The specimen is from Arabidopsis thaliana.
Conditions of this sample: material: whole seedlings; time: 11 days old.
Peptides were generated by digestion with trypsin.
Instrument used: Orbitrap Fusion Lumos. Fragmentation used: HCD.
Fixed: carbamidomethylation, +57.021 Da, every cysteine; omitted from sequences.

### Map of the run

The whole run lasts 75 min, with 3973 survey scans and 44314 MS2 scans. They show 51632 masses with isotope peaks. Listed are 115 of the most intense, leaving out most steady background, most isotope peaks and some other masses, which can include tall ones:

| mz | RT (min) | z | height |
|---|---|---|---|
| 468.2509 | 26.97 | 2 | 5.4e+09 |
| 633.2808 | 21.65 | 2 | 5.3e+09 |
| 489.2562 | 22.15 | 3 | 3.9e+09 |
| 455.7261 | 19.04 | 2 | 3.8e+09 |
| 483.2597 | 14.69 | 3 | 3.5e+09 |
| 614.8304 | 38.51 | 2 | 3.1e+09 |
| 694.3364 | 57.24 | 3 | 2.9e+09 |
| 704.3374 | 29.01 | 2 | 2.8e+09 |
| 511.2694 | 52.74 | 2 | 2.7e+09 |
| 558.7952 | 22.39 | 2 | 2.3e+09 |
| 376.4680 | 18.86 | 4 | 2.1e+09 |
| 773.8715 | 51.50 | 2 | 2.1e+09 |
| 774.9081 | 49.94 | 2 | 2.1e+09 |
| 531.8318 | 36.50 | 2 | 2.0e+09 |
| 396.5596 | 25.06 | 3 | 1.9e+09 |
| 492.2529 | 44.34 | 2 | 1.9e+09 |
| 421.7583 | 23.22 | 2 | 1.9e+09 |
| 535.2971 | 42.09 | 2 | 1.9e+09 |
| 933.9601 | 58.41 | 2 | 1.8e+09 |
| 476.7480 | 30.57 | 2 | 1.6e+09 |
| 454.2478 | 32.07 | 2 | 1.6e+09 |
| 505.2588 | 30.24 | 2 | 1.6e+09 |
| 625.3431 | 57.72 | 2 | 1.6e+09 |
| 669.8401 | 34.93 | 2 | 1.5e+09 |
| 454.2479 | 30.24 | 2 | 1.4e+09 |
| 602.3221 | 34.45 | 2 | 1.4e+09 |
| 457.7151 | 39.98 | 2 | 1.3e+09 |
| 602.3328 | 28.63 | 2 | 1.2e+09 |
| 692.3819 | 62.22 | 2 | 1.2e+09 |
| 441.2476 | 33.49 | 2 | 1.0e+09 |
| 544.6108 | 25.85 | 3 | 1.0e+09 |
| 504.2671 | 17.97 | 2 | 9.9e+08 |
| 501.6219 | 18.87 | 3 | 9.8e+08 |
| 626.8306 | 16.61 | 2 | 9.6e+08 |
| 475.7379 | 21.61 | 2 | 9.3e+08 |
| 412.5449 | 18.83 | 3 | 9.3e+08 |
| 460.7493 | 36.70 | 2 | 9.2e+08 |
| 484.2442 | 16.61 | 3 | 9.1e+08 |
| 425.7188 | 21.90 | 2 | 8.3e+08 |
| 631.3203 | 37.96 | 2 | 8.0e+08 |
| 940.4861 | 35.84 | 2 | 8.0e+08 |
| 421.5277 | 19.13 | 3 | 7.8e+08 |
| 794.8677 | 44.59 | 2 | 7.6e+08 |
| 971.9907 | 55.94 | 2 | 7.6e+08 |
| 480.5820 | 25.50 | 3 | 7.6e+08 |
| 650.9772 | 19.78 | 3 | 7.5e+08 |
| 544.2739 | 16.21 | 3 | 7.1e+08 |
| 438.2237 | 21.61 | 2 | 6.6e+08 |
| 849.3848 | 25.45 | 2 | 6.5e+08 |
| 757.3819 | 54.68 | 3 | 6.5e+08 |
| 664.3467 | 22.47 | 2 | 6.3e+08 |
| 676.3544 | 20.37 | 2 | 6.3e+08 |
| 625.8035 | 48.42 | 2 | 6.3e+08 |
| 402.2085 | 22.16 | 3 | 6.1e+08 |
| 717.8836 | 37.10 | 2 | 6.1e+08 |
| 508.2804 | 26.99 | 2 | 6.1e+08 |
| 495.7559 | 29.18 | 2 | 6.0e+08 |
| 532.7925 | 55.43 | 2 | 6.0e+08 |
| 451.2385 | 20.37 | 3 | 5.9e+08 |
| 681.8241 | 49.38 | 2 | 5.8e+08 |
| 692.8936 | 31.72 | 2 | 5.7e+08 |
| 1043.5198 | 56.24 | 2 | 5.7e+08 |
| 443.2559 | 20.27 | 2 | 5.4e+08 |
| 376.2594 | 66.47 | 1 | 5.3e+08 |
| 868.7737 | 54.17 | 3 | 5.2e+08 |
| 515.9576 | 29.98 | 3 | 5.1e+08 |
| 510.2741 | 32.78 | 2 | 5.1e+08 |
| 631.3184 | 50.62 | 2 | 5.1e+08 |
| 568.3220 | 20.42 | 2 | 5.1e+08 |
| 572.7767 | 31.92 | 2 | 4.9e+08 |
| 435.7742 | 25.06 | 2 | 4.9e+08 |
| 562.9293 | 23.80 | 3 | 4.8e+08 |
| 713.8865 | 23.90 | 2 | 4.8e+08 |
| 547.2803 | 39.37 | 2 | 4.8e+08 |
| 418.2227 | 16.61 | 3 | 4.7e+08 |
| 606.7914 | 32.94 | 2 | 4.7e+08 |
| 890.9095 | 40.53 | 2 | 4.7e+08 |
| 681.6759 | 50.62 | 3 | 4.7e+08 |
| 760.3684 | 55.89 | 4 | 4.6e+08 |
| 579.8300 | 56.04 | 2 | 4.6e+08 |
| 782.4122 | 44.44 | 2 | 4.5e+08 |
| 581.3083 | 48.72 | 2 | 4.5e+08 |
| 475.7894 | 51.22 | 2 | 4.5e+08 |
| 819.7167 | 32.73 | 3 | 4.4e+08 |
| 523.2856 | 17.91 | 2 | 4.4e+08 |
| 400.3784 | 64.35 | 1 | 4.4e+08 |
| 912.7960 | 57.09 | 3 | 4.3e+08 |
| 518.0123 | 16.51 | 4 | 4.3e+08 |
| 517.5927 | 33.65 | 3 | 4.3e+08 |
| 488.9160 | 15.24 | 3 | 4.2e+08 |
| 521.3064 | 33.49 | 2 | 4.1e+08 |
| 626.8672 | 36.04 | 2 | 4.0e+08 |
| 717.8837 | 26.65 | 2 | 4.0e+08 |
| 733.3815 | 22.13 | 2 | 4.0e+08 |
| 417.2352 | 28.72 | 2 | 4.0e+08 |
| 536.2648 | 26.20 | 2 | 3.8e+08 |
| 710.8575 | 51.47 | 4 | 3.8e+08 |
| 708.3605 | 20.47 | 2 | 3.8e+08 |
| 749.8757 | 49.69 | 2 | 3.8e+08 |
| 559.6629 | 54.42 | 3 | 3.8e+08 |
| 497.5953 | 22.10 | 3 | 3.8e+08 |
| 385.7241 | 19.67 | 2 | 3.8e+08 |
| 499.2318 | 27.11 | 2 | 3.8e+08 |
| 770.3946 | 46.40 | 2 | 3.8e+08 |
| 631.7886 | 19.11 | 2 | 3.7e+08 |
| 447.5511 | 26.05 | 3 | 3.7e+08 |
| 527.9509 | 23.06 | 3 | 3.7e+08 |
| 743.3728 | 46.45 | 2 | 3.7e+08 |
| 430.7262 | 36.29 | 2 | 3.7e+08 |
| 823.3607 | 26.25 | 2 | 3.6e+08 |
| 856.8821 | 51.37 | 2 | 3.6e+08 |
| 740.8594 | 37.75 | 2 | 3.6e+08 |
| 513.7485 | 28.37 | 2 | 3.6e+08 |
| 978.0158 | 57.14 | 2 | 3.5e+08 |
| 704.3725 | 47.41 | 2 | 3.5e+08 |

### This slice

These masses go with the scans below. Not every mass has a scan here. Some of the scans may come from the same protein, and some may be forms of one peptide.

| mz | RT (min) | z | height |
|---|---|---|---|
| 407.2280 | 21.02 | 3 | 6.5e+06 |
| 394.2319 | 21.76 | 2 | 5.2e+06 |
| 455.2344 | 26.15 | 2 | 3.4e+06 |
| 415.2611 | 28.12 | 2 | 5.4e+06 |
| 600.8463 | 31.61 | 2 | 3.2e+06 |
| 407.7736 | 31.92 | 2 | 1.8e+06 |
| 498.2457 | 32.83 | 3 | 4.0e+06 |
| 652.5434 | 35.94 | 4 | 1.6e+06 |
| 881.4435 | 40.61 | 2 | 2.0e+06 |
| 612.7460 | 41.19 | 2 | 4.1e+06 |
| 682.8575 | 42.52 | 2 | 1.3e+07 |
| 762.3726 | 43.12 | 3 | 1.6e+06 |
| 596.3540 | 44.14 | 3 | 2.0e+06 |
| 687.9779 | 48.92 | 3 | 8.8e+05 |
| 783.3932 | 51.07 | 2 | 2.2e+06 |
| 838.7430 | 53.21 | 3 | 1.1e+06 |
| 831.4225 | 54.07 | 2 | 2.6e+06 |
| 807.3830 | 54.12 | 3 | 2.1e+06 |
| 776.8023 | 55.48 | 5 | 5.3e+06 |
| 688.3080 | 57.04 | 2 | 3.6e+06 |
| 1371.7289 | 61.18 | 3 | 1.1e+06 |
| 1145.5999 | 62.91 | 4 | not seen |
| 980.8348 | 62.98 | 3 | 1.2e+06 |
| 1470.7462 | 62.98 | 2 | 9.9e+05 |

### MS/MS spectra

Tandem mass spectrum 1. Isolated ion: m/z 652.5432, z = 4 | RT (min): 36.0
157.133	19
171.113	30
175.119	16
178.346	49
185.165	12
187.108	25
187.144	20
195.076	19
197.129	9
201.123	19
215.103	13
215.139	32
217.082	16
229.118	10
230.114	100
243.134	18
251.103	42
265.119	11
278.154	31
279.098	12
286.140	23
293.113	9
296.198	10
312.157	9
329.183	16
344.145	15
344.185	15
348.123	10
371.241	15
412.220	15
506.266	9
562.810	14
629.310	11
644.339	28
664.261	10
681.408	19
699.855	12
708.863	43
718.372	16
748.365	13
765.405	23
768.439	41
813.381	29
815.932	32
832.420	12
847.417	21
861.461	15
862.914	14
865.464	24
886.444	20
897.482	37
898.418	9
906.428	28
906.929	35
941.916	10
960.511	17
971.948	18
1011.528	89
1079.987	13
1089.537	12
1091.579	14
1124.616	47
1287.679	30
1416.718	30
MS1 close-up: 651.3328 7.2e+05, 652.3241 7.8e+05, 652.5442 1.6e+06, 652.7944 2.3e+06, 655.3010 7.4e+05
Hits:
1. GLDYSEMSVAYRPSHADATYDMK - 90%
Fragment annotation: y16^2 iso1 906.929, y2 278.154, b2 171.113, y14^2 813.381, y16^2 906.428, b3 286.140, y17^2 971.948, y15^2 862.914, y19^2 1079.987

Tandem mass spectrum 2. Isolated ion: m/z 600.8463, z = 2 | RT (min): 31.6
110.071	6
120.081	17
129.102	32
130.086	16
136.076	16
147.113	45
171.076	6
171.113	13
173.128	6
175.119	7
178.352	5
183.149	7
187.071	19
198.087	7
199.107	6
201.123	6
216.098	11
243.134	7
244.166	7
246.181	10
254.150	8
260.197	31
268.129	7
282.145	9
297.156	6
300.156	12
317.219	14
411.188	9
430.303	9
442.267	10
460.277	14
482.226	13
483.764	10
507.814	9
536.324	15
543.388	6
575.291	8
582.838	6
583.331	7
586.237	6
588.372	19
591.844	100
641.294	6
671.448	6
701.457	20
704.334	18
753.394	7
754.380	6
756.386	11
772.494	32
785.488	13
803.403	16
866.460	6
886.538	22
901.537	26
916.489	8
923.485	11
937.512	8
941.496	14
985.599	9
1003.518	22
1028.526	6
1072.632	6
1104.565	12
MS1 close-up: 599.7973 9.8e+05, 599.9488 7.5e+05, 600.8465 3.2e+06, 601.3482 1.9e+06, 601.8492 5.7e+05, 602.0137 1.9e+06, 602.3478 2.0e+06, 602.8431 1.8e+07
Hits:
1. EGLEALKAELK - 99%
Fragment annotation: prec-H2O^2 591.844, y1 147.113, y7 772.494, y1-H2O 129.102, y2 260.197, y8 901.537, y6 701.457, y5 588.372, b2 187.071, y1-NH3 130.086, y10^2 536.324, y4 460.277, b9 941.496, internal-GL 171.113, b5-H2O 482.226, b3 300.156, b9-H2O 923.485, y4-H2O 442.267, y9^2 507.814, b4-H2O 411.188, b3-H2O 282.145, internal-LE 243.134

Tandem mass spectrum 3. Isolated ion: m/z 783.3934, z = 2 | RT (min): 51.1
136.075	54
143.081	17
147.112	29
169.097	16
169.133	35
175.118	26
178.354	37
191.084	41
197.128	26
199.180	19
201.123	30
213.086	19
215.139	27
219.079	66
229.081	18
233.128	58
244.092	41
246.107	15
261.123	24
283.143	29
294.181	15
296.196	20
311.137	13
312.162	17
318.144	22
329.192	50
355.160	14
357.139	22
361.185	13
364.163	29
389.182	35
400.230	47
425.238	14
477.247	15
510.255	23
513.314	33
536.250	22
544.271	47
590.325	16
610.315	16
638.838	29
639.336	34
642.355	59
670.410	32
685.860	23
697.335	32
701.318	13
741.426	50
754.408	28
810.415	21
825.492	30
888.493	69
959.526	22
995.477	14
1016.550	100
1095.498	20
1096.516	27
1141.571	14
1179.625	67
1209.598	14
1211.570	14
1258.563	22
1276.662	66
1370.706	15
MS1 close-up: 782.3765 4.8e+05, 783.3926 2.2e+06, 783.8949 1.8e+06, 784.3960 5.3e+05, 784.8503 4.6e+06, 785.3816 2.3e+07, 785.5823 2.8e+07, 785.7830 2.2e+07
Hits:
1. SMAPYGAFVEIAPGR - 99%
Fragment annotation: y10 1016.550, y8 888.493, b2 219.079, y12 1276.662, y6 642.355, internal-PY-CO 233.128, imm. Y 136.075, y3 329.192, y7 741.426, y4 400.230, a2 191.084, internal-APYG 389.182, y12^2 iso1 639.336, y5 513.314, y12^2 638.838, y1 175.118, internal-PY 261.123, y9 959.526, internal-PYG 318.144, internal-PYGAF 536.250, y3-NH3 312.162, internal-AP 169.097

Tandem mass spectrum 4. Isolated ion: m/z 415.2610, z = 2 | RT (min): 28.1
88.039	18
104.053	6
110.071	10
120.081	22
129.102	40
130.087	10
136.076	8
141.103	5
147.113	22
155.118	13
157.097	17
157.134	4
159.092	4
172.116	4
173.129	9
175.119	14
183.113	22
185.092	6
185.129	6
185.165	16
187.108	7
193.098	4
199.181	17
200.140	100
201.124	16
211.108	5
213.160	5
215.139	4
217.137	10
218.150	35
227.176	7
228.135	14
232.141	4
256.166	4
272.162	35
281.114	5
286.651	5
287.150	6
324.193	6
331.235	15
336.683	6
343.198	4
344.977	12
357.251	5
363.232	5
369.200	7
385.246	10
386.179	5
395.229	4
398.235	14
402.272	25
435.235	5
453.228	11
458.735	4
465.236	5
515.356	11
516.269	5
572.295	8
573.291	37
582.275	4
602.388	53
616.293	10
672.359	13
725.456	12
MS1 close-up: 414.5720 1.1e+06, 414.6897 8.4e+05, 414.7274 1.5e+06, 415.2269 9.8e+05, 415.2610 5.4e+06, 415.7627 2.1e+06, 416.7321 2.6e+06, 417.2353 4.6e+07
Hits:
1. NLSIAIAK - 99%
Fragment annotation: a2 200.140, y6 602.388, y1-H2O 129.102, internal-SIA 272.162, y2 218.150, y4 402.272, y1 147.113, y2-NH3 201.124, y3 331.235, b2 228.135, y5 515.356, y4-NH3 385.246, y1-NH3 130.087, b2-NH3 211.108, internal-AIA 256.166

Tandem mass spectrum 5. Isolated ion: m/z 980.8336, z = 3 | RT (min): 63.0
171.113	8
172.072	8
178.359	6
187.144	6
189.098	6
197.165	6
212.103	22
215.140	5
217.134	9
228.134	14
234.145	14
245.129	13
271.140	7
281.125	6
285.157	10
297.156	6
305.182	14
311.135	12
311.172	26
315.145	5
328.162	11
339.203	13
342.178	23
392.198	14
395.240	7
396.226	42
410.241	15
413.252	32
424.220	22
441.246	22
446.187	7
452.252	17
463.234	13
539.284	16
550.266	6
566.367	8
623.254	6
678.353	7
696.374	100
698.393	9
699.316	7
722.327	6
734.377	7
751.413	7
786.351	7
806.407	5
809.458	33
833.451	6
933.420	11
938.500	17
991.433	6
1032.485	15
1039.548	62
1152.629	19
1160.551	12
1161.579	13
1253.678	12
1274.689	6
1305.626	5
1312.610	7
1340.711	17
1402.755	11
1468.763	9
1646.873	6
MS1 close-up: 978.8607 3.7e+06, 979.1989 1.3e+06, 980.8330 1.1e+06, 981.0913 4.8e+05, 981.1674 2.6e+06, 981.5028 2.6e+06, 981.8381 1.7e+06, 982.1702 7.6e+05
Hits:
1. GLNGVPNVVECSFVQSTITELPFFASK - 99%
Fragment annotation: y6 696.374, y9 1039.548, y7-H2O^2 396.226, y7 809.458, a5 413.252, internal-VPN 311.172, b4 342.178, b5 441.246, internal-PN 212.103, b5-NH3 424.220, y10 1152.629, y8 938.500, y4 452.252, y12 1340.711, internal-PNVVE 539.284, internal-VPNV 410.241, y2 234.145, y3 305.182, internal-LN 228.134, internal-PFF 392.198, internal-PFFA 463.234, internal-PF 245.129, y11 1253.678, b3 285.157, y13 1468.763, internal-PF-CO 217.134, internal-NG 172.072, b2 171.113, internal-NGV 271.140, internal-PNVVEC 699.316, b8 751.413, internal-TI-CO 187.144, internal-PFFAS 550.266, b9-NH3 833.451, internal-TI 215.140

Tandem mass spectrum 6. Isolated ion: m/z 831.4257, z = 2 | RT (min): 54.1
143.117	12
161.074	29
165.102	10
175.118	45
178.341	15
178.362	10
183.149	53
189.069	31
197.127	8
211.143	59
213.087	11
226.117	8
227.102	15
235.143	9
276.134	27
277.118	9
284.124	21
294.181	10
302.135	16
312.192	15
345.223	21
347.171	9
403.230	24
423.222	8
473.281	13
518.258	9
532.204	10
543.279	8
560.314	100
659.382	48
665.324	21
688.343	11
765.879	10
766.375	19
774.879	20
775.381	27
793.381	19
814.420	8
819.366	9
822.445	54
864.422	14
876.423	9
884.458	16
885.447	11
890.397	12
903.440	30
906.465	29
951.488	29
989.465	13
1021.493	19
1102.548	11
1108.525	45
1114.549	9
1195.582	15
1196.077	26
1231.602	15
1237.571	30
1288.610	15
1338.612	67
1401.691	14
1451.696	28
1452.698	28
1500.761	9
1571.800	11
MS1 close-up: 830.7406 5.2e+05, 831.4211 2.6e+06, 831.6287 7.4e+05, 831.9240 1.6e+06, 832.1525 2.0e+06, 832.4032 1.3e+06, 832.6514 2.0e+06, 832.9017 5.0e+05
Hits:
1. IPLTESDLQFDLDR - 99%
Fragment annotation: y11 1338.612, b2 211.143, a2 183.149, y9 1108.525, y1 175.118, y10 1237.571, y7 906.465, y12 iso1 1452.698, y12 1451.696, y13^2 iso1 775.381, y3 403.230, y5 665.324, y13^2 774.879, y6 793.381, y8 1021.493, y13-H2O^2 iso1 766.375, internal-PLT 312.192, internal-PLT-H2O 294.181, y13-H2O^2 765.879, y4 518.258
Likely co-fragmented peptide: GMVDSVFQAPMGTGTHHAVLSSYEYVSQGLR [z=4] - b2 189.069, y3 345.223, y4 473.281, y5 560.314, y6 659.382, y7 822.445, y8 951.488, y9 1114.549, y11 1288.610, y12 1401.691, y13 1500.761, y14 1571.800

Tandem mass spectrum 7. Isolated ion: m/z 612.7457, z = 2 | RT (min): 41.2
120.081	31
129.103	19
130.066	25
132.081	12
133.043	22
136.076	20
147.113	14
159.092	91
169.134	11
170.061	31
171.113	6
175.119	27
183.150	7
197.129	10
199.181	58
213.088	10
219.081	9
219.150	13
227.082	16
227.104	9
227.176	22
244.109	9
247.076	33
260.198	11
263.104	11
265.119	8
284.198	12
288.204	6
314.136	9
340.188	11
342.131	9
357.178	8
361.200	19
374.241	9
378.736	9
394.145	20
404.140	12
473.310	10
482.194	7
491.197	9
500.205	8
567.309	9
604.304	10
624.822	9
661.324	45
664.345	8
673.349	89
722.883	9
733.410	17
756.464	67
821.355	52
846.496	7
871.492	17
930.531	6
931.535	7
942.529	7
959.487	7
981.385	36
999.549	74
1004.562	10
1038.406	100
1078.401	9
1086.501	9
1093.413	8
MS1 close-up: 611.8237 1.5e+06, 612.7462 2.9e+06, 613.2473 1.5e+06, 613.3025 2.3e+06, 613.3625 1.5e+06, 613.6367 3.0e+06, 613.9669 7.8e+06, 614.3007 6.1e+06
Hits:
1. WGCCGGWWR - 99%
Fragment annotation: y8 1038.406, imm. W 159.092, y6 821.355, y5 661.324, y7 981.385, y1 175.119, imm. C(cam) 133.043, y2 361.200, b3 404.140, y4 604.304, y7^2 491.197, b2 244.109
Likely co-fragmented peptide: LLGADPSVVNLK [z=2] - y1 147.113, b2 227.176, y2 260.198, b3 284.198, y3 374.241, y4 473.310, y7 756.464, y8 871.492, y9 942.529, y10 999.549

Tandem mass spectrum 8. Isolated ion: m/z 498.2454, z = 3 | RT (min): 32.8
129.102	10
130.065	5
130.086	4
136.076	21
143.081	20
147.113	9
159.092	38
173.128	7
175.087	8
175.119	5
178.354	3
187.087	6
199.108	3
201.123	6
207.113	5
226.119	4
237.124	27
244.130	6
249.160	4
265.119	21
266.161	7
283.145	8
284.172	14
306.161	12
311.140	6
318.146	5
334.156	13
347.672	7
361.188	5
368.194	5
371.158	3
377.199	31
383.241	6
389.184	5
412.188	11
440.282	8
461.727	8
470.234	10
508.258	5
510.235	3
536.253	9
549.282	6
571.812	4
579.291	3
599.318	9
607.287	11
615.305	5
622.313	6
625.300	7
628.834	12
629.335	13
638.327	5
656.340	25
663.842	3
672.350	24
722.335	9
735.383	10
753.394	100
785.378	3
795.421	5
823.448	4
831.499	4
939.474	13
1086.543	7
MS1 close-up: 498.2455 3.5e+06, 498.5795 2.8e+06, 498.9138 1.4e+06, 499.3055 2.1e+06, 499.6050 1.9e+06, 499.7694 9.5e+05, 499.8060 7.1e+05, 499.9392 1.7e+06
Hits:
1. AATYFWPGSEVHK - 99%
Fragment annotation: y7 753.394, imm. W 159.092, y7^2 377.199, internal-TY-CO 237.124, y6 656.340, internal-TY 265.119, imm. Y 136.076, b2 143.081, y2 284.172, internal-FW 334.156, y8 939.474, internal-FW-CO 306.161, internal-TYF 412.188, internal-PGSEVH 607.287, y7-H2O 735.383, y8^2 470.234, y1-H2O 129.102, y1 147.113, b5-H2O 536.253, b6-H2O 722.335, y5 599.318, internal-YF-CO 283.145, y8-NH3^2 461.727, y2-H2O 266.161, y9 1086.543, y10^2 625.300, b3 244.130, internal-YF 311.140, y3 383.241, b4-H2O 389.184, y6-H2O 638.327, y7-H2O^2 368.194, b3-H2O 226.119, y1-NH3 130.086, internal-PGSE 371.158

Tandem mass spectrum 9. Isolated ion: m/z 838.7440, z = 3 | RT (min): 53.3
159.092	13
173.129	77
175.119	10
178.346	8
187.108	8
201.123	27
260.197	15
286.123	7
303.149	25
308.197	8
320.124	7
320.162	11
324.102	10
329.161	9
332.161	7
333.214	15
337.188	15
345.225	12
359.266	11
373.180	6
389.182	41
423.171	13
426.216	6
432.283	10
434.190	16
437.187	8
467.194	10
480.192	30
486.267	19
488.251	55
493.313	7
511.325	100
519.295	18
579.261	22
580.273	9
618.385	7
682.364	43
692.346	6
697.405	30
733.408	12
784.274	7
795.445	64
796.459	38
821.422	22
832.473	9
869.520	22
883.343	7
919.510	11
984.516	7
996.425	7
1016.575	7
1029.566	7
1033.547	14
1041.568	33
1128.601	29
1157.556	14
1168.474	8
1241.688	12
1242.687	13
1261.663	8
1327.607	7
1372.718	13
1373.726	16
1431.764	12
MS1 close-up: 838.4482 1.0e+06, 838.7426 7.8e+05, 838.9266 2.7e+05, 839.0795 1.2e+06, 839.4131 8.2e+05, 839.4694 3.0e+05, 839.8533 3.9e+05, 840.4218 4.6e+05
Hits:
1. SLGDMNDNHVGIDINSVDSVVSVK - 90%
Fragment annotation: a2 173.129, b2 201.123, y3 333.214, y10 1033.547, y22^2 1157.556, y7 733.408, y14 1431.764, y9 919.510, y4 432.283, y8 832.473, y12 1261.663, y6 618.385

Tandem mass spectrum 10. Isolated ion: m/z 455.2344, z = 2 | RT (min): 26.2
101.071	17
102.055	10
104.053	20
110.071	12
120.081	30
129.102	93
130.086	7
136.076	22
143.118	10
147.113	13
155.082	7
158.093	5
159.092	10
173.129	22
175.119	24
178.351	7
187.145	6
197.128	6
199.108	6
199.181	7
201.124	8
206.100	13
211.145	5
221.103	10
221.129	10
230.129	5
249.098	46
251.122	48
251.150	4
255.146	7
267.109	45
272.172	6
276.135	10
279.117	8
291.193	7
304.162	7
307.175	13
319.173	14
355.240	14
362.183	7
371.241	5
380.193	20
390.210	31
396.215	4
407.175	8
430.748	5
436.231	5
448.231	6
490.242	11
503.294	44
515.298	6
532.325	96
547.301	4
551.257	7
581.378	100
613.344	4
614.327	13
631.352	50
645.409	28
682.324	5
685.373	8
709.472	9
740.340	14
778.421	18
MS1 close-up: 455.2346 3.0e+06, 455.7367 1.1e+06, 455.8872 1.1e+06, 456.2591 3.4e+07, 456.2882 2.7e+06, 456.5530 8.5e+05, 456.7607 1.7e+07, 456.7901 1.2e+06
Hits:
1. MFQLAGSR - 99%
Fragment annotation: y6 631.352, a2 251.122, y5 503.294, y4 390.210, imm. F 120.081, y1 175.119, imm. M 104.053, y7 778.421, imm. Q 101.071, y3 319.173, y6-H2O^2 307.175, y6-NH3 614.327, b2 279.117, b3 407.175, y1-NH3 158.093, y6-H2O 613.344

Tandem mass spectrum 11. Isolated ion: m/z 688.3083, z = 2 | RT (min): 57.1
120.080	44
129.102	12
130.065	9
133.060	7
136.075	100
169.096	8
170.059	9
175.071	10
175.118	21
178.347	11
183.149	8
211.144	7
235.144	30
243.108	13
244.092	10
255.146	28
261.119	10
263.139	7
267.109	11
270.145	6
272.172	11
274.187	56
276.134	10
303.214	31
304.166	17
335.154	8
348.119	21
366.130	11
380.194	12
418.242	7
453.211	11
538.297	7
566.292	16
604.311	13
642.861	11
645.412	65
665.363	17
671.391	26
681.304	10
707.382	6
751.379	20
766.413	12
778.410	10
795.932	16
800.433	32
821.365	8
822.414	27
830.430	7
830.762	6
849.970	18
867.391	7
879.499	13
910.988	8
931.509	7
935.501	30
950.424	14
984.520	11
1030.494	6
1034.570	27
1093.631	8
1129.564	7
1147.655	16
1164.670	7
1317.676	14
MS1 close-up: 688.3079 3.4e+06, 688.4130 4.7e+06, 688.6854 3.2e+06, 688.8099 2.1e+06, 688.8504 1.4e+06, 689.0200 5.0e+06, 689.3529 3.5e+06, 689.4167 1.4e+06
Hits:
1. HEIWDWTFQN - 90%
Fragment annotation: imm. F 120.080, b7-H2O 950.424, y2-H2O 243.108, b3 380.194, b2 267.109, y2-NH3 244.092, b5 681.304, y2 261.119, y1 133.060, b6 867.391
Likely co-fragmented peptide: DSYVSVEHLVLAFADDKR [z=3] - y1 175.118, y2 303.214, b3 366.130, y3 418.242, y6 751.379, y7 822.414, y8 935.501, y9 1034.570, y10 1147.655

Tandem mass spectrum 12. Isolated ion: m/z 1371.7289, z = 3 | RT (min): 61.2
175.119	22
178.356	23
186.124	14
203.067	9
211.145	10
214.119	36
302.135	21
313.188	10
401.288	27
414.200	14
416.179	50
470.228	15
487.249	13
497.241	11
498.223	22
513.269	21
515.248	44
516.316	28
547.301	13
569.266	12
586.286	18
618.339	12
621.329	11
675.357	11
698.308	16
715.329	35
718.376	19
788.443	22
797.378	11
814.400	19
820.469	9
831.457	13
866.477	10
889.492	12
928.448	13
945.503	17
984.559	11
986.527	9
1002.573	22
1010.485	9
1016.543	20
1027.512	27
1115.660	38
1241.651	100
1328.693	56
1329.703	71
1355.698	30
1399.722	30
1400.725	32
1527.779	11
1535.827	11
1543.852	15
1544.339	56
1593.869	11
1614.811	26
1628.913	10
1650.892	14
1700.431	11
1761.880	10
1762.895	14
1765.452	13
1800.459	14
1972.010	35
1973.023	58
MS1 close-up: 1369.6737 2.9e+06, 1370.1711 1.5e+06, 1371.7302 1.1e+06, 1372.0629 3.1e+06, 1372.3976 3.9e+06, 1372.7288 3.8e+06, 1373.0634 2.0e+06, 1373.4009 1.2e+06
Hits:
1. SDVNVAEVNVPVVGGHAGITILPLFSQASPQANLSDDLIR - 99%
Fragment annotation: y11 1241.651, y12 iso1 1329.703, y18 iso1 1973.023, y12 1328.693, b4 416.179, b5 515.248, internal-VN 214.119, b7 715.329, y18 1972.010, y13 iso1 1400.725, y13 1399.722, y4 516.316, b10 1027.512, y3 401.288, y15 1614.811, y1 175.119, b5-NH3 498.223, b3 302.135, y9 1016.543, b8 814.400, y6 718.376, b6 586.286, y8 945.503, b7-NH3 698.308, y30^2 1543.852, y16 iso1 1762.895, internal-NVAE 414.200, internal-VN-CO 186.124, a5 487.249, internal-PVVGGH 547.301, y7 831.457, b9 928.448, b8-NH3 797.378, y11^2 621.329, y14 1527.779, b5-H2O 497.241, y16 1761.880, internal-LP 211.145, internal-VNV 313.188, b10-NH3 1010.485, b2 203.067

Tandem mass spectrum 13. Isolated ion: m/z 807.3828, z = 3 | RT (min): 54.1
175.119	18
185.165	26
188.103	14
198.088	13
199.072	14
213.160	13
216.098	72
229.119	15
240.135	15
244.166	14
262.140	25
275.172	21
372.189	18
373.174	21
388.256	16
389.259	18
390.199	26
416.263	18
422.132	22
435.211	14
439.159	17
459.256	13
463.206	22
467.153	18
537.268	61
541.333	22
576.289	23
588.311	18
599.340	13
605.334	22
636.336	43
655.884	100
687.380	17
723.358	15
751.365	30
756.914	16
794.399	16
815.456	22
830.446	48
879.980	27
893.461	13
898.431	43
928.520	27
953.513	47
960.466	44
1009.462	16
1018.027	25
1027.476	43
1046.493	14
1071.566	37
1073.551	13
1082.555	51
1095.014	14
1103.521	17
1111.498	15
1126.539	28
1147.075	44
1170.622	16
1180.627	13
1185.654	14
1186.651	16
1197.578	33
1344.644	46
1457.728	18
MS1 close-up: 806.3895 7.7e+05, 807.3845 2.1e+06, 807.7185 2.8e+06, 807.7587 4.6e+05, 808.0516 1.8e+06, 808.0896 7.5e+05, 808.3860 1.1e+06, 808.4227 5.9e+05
Hits:
1. TNNGNPNNHLFAVEFDVFQDK - 99%
Fragment annotation: b2 216.098, y4 537.268, y11 1344.644, y16^2 960.466, y7 898.431, y8 1027.476, y5 636.336, y10 1197.578, y6 751.365, y9 1126.539, y3 390.199, y2 262.140, internal-PNNHL 576.289, internal-PNNH 463.206, y3-NH3 373.174, y3-H2O 372.189, y12 1457.728, y8-H2O 1009.462, internal-PNNHLF 723.358, b2-NH3 199.072, a2 188.103, b2-H2O 198.088

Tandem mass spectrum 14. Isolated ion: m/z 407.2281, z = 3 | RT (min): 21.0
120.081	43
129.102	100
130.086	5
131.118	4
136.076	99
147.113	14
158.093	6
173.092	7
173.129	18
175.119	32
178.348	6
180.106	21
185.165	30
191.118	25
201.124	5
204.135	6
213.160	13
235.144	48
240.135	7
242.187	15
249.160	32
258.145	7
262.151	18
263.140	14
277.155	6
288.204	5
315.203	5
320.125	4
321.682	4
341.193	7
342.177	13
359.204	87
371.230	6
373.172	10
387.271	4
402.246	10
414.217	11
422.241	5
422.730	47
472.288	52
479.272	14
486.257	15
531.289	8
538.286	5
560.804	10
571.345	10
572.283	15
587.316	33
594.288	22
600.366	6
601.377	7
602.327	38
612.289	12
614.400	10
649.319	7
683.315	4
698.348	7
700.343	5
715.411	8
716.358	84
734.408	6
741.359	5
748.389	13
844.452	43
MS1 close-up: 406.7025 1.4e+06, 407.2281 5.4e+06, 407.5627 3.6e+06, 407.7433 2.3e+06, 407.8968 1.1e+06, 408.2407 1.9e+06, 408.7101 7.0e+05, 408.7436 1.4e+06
Hits:
1. VYLKEDLPSR - 99%
Fragment annotation: imm. Y 136.076, y3 359.204, y6 716.358, y4 472.288, a2 235.144, y7^2 422.730, y7 844.452, y5 587.316, internal-YL-CO 249.160, y1 175.119, y3^2 180.106, y2 262.151, internal-LKED 486.257, internal-LK 242.187, y8^2 479.272, b2 263.140, y3-NH3 342.177, b6 748.389, y7-NH3^2 414.217, y9^2 560.804, internal-KED 373.172, y6-H2O 698.348, internal-KE 258.145, y3-H2O 341.193, internal-KE-H2O 240.135, internal-YL 277.155, internal-LKE 371.230, y1-NH3 158.093
Likely co-fragmented peptide: VLAELGGR [z=2] - b2 213.160, y4 402.246, y5 531.289, y6 602.327, y7 715.411

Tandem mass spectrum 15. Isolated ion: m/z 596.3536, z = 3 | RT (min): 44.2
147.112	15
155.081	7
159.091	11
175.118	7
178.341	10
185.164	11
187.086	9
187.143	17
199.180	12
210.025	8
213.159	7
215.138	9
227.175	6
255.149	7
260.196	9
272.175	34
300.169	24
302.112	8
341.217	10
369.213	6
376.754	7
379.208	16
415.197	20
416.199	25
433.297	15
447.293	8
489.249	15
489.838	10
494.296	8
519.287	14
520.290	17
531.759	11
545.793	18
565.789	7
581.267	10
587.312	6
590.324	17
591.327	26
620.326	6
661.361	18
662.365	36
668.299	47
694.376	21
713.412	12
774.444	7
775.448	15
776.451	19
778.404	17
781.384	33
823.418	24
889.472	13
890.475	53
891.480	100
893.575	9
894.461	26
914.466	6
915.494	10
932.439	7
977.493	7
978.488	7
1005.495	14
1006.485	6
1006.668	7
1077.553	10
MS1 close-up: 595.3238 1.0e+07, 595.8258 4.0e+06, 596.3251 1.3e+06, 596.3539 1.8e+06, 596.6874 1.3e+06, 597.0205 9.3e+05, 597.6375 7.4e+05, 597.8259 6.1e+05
Hits:
1. KLDKPVVLLISSDGFR - 90%
Fragment annotation: y6 668.299, y7 781.384, y8 894.461, y3 379.208, y5 581.267, b6^2 341.217, b8 893.575, b8^2 447.293, y1 175.118, b9 1006.668
Likely co-fragmented peptide: LWDLAAGVSTR [z=2] - b2 300.169, b3 415.197, y5 519.287, y6 590.324, y7 661.361, y8 774.444, y9 889.472

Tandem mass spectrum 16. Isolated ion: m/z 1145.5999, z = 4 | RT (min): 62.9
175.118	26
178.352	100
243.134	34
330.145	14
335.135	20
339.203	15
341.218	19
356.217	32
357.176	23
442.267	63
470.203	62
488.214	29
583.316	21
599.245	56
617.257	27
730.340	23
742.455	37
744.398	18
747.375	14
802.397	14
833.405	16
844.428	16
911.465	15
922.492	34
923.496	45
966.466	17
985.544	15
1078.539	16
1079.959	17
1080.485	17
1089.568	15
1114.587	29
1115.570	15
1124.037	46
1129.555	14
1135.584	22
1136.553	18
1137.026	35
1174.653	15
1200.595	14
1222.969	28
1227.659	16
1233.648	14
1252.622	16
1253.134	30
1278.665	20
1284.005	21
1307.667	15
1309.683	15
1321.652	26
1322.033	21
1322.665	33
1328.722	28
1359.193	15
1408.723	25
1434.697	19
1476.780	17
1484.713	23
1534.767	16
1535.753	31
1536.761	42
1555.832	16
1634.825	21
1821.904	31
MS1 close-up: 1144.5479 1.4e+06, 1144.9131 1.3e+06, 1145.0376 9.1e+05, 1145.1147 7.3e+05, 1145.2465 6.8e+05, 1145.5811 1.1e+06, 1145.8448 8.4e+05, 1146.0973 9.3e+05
Hits:
1. (-17.03)-QFAGTEILAYVSQVHHVVLPEELVDHENLTLEQIENNIVR - 90%
Fragment annotation: internal-NLTL 442.267, b5-H2O 470.203, b6-H2O 599.245, internal-EIL 356.217, y21^2 iso1 1253.134, y9 1114.587, b5 488.214, y11 1328.722, b6 617.257, y1 175.118, b7 730.340, internal-ENL 357.176, y33^3 1284.005, y6 744.398, y25^2 1476.780, y10 1227.659, y13 1555.832, y21^2 1252.622, y8 985.544, y15^2 911.465, b3 330.145

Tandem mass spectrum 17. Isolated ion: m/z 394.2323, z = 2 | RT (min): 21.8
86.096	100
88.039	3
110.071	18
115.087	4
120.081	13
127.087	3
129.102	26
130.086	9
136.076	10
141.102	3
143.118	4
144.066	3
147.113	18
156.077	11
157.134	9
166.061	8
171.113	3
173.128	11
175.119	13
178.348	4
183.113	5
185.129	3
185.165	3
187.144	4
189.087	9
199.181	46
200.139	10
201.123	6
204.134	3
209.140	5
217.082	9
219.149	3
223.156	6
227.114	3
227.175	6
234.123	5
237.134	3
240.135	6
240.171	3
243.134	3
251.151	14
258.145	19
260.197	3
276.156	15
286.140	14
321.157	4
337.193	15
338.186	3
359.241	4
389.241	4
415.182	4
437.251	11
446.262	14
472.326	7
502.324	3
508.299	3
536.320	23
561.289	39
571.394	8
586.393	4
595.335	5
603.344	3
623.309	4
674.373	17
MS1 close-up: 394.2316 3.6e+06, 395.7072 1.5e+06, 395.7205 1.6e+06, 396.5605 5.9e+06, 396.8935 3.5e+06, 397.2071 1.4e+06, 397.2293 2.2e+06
Hits:
1. LIDGLEK - 95%
Fragment annotation: imm. L/I 86.096, a2 199.181, y5 561.289, y1-H2O 129.102, y2-H2O 258.145, y1 147.113, y6 674.373, y2 276.156, internal-IDG 286.140, y4 446.262, y1-NH3 130.086, b2 227.175, y3 389.241, internal-DGLE 415.182, internal-GL-CO 143.118, imm. D 88.039, internal-LE 243.134, internal-GL 171.113

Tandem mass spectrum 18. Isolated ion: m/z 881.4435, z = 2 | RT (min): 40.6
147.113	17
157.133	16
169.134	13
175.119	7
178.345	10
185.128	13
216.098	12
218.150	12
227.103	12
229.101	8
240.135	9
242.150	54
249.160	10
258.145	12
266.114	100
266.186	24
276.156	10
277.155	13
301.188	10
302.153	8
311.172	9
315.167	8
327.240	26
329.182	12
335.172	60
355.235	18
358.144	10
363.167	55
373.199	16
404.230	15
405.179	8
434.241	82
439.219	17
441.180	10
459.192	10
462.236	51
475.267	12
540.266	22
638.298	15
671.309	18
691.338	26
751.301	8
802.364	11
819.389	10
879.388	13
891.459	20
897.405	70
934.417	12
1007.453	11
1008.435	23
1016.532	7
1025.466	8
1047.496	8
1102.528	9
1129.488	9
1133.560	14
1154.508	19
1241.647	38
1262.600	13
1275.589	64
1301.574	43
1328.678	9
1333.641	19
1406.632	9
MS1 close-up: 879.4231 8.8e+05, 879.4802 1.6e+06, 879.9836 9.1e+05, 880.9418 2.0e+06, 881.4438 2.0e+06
Hits:
1. VSAGLAENQSLSEAWAK via the M+1 peak - 90%
Fragment annotation: y6 691.338, y8 891.459, y12 1333.641, y1 147.113, y3 404.230, y10 1133.560, y11 1262.600, y4 475.267, y2 218.150, b3 258.145, b3-H2O 240.135, b4 315.167

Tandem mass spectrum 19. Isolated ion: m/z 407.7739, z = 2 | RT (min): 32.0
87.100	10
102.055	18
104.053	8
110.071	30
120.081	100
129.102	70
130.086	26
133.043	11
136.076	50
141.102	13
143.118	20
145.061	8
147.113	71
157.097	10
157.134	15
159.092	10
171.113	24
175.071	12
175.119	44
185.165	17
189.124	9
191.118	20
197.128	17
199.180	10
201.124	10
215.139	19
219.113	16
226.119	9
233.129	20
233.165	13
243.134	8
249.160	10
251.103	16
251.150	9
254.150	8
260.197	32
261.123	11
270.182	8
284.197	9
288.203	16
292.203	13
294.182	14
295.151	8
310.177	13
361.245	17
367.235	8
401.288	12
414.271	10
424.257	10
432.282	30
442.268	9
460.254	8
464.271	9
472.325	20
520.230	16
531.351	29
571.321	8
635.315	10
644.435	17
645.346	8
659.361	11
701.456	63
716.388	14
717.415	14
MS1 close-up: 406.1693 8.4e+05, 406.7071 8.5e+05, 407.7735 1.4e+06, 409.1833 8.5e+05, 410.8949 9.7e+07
Hits:
1. LGLVATIK - 99%
Fragment annotation: y1 147.113, y1-H2O 129.102, y7 701.456, y2 260.197, y4 432.282, y5 531.351, y1-NH3 130.086, b2 171.113, a2 143.118, y6 644.435, y3 361.245, y4-H2O 414.271, b3 284.197, internal-GLV 270.182

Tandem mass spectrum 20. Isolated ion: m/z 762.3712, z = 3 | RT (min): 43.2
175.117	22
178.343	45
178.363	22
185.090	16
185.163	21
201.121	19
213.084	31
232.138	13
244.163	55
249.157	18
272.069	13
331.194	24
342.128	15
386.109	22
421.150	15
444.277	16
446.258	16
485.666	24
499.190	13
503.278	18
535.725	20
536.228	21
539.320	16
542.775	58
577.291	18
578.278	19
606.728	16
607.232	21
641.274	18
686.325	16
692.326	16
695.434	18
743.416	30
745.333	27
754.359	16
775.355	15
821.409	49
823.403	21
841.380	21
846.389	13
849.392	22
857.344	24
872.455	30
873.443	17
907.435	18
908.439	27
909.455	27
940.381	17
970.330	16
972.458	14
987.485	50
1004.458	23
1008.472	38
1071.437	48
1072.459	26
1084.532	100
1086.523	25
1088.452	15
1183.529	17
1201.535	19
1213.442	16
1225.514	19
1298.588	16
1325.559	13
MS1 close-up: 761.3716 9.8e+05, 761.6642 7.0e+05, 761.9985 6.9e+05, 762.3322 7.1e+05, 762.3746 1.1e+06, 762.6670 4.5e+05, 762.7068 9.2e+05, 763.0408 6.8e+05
Hits:
1. QCNLDKDVDLPDEGLELSPK - 90%
Fragment annotation: y10 1084.532, y10^2 542.775, y2 244.163, y9 987.485, b9-NH3 1071.437, y7 743.416, y8 872.455, y3 331.194, b7-NH3 857.344, b3-NH3 386.109, b9-H2O^2 iso1 536.228, b9-H2O^2 535.725, b10 1201.535, b11-NH3^2 641.274, b10-H2O 1183.529, y4 444.277, b11 1298.588, b9 1088.452, internal-PDE 342.128, b4-NH3 499.190, b2-NH3 272.069

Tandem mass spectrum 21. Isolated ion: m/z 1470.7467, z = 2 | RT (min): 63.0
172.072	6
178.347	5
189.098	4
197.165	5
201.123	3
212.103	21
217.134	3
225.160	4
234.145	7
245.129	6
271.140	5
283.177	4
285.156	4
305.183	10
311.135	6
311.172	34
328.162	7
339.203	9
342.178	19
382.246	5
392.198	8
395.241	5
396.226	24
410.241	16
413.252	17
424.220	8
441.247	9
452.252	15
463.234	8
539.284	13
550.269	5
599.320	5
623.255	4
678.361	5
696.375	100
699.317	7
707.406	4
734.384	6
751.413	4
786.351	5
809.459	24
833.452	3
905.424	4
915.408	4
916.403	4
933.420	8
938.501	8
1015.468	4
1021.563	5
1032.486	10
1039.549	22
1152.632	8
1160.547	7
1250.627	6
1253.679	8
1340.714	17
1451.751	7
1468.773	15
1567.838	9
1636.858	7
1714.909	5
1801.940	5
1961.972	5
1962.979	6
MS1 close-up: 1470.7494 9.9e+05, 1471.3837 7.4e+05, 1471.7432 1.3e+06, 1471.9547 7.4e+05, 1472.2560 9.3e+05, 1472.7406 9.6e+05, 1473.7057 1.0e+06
Same neutral mass as scan 5, at another charge and at about the same time. Shared peaks include that scan's y6, y7, y8, y9, y10, y11, y12 and y13.
Hits:
1. GLNGVPNVVECSFVQSTITELPFFASK - 99%
Fragment annotation: y6 696.375, internal-VPN 311.172, y7 809.459, y9 1039.549, internal-PN 212.103, b4 342.178, a5 413.252, y12 1340.714, internal-VPNV 410.241, y13 1468.773, y4 452.252, internal-PNVVE 539.284, y3 305.183, y14 1567.838, b5 441.247, y10 1152.632, internal-PFF 392.198, b5-NH3 424.220, y8 938.501, internal-PFFA 463.234, y11 1253.679, y13-NH3 1451.751, internal-PNVVEC 699.317, y2 234.145, b8-NH3 734.384, y17 iso1 1962.979, y22^2 1250.627, internal-PF 245.129, internal-NG 172.072, internal-PFFAS 550.269, internal-NGV 271.140, y16 1801.940, y6-H2O 678.361, y5 599.320, y17 1961.972, y15 1714.909, b8 751.413, b3 285.156, internal-PF-CO 217.134, b9-NH3 833.452

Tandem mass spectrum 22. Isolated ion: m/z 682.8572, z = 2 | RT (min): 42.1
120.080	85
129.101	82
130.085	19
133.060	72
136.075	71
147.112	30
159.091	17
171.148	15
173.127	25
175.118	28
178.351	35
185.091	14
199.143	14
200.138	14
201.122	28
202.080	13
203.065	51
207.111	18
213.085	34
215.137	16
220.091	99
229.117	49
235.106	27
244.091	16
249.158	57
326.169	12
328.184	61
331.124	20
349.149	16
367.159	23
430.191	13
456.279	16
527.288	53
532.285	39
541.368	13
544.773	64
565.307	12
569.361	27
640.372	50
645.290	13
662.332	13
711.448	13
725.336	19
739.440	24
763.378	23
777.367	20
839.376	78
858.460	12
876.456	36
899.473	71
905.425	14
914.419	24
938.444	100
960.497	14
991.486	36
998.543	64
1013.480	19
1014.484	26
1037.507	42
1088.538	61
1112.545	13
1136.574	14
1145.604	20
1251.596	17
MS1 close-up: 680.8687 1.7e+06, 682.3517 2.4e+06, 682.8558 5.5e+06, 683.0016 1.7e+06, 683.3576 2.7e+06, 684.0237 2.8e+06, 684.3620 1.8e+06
Hits:
1. IDVVVNCSGVFR - 99%
Fragment annotation: y8 938.444, imm. F 120.080, y7 839.376, b3 328.184, b6 640.372, b2 229.117, y9 1037.507, a2 201.122, y1 175.118, y6 725.336, y11 1251.596, y10 1136.574, y5 565.307

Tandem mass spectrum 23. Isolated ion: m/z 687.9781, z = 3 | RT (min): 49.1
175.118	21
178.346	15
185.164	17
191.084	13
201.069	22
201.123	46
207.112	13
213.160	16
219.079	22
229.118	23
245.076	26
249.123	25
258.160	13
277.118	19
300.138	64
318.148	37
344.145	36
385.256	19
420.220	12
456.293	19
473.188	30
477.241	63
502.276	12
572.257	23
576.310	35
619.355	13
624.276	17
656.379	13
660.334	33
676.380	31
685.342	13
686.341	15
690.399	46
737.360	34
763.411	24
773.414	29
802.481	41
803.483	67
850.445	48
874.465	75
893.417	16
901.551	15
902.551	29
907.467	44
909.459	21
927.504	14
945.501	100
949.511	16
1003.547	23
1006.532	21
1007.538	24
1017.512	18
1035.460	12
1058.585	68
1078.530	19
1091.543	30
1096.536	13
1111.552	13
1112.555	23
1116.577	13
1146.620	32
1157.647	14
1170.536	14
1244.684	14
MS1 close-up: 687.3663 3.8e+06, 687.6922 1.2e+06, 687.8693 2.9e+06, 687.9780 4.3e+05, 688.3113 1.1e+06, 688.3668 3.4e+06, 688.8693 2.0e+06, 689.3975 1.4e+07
Hits:
1. FEAGQMEVWDHMSPELR - 60%
2. something else - 40%
Fragment annotation: a2 249.123, y1 175.118, b2 277.118, y15^2 893.417, y9 1170.536
Likely co-fragmented peptide: DIDEVILVGGSTR [z=2] - b2 229.118, b3 344.145, y4 420.220, b4 473.188, y5 477.241, b5 572.257, y6 576.310, b6 685.342, y8 802.481, y9 901.551

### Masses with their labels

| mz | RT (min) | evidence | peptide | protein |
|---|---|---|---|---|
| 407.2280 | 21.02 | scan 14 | VYLKEDLPSR | Alkaline-phosphatase-like family protein (Q9SU83) |
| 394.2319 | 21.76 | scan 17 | LIDGLEK | Alkaline-phosphatase-like family protein (Q9SU83) |
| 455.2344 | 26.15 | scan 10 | MFQLAGSR | CRD |
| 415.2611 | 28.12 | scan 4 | NLSIAIAK | At3g15020 |
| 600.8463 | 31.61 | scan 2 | EGLEALKAELK | At3g15020 |
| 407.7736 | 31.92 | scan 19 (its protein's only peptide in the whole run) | LGLVATIK | TFIIB1 (or a close relative) (rests on one peptide) |
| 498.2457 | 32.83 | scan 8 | AATYFWPGSEVHK | Alkaline-phosphatase-like family protein (Q9SU83) |
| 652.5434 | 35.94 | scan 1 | GLDYSEMSVAYRPSHADATYDMK | EMB1144 |
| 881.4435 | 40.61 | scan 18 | VSAGLAENQSLSEAWAK via the M+1 peak | psbB |
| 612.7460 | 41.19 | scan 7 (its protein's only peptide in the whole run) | WGCCGGWWR | M17 (rests on one peptide) |
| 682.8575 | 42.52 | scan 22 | IDVVVNCSGVFR | CHLH |
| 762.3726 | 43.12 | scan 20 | QCNLDKDVDLPDEGLELSPK | CHLH |
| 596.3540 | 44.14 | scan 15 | KLDKPVVLLISSDGFR | Alkaline-phosphatase-like family protein (Q9SU83) |
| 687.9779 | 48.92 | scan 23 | FEAGQMEVWDHMSPELR (uncertain) | CRD, if the peptide is right |
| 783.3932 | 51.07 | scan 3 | SMAPYGAFVEIAPGR | PNP1 |
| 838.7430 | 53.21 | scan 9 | SLGDMNDNHVGIDINSVDSVVSVK | At1g53070 |
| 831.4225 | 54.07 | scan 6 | IPLTESDLQFDLDR | EMB1144 |
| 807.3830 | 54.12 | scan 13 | TNNGNPNNHLFAVEFDVFQDK | At1g53070 |
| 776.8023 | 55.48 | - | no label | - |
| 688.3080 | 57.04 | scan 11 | HEIWDWTFQN | At1g53070 |
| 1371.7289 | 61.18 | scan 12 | SDVNVAEVNVPVVGGHAGITILPLFSQASPQANLSDDLIR | At3g15020 |
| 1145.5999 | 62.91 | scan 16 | (-17.03)-QFAGTEILAYVSQVHHVVLPEELVDHENLTLEQIENNIVR | EMB1144 |
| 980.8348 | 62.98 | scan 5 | GLNGVPNVVECSFVQSTITELPFFASK | At3g15020 |
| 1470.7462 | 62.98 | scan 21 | GLNGVPNVVECSFVQSTITELPFFASK | At3g15020 |

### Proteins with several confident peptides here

- Scans 1, 6 and 16: 3 peptides of Chorismate synthase, chloroplastic (EMB1144, P57720). These scans cover residues 83-96, 141-163 and 196-235 of its 436 residues.
- Scans 2, 4, 5, 12 and 21: 4 peptides of Malate dehydrogenase 2, mitochondrial (At3g15020, Q9LKA3). These scans cover residues 128-135, 190-229, 270-296 and 319-329 of its 341 residues.
- Scans 8, 14, 15 and 17: 4 peptides of Alkaline-phosphatase-like family protein (At4g29680, Q9SU83). These scans cover residues 103-118, 210-222, 298-304 and 387-396 of its 496 residues.
- Scans 9, 11 and 13: 3 peptides of Lectin-like protein At1g53070 (At1g53070, Q9LNN2). These scans cover residues 136-180 and 263-272 of its 272 residues.
- Scans 20 and 22: 2 peptides of Magnesium-chelatase subunit ChlH, chloroplastic (CHLH, Q9FNB0). These scans cover residues 768-787 and 1080-1091 of its 1381 residues.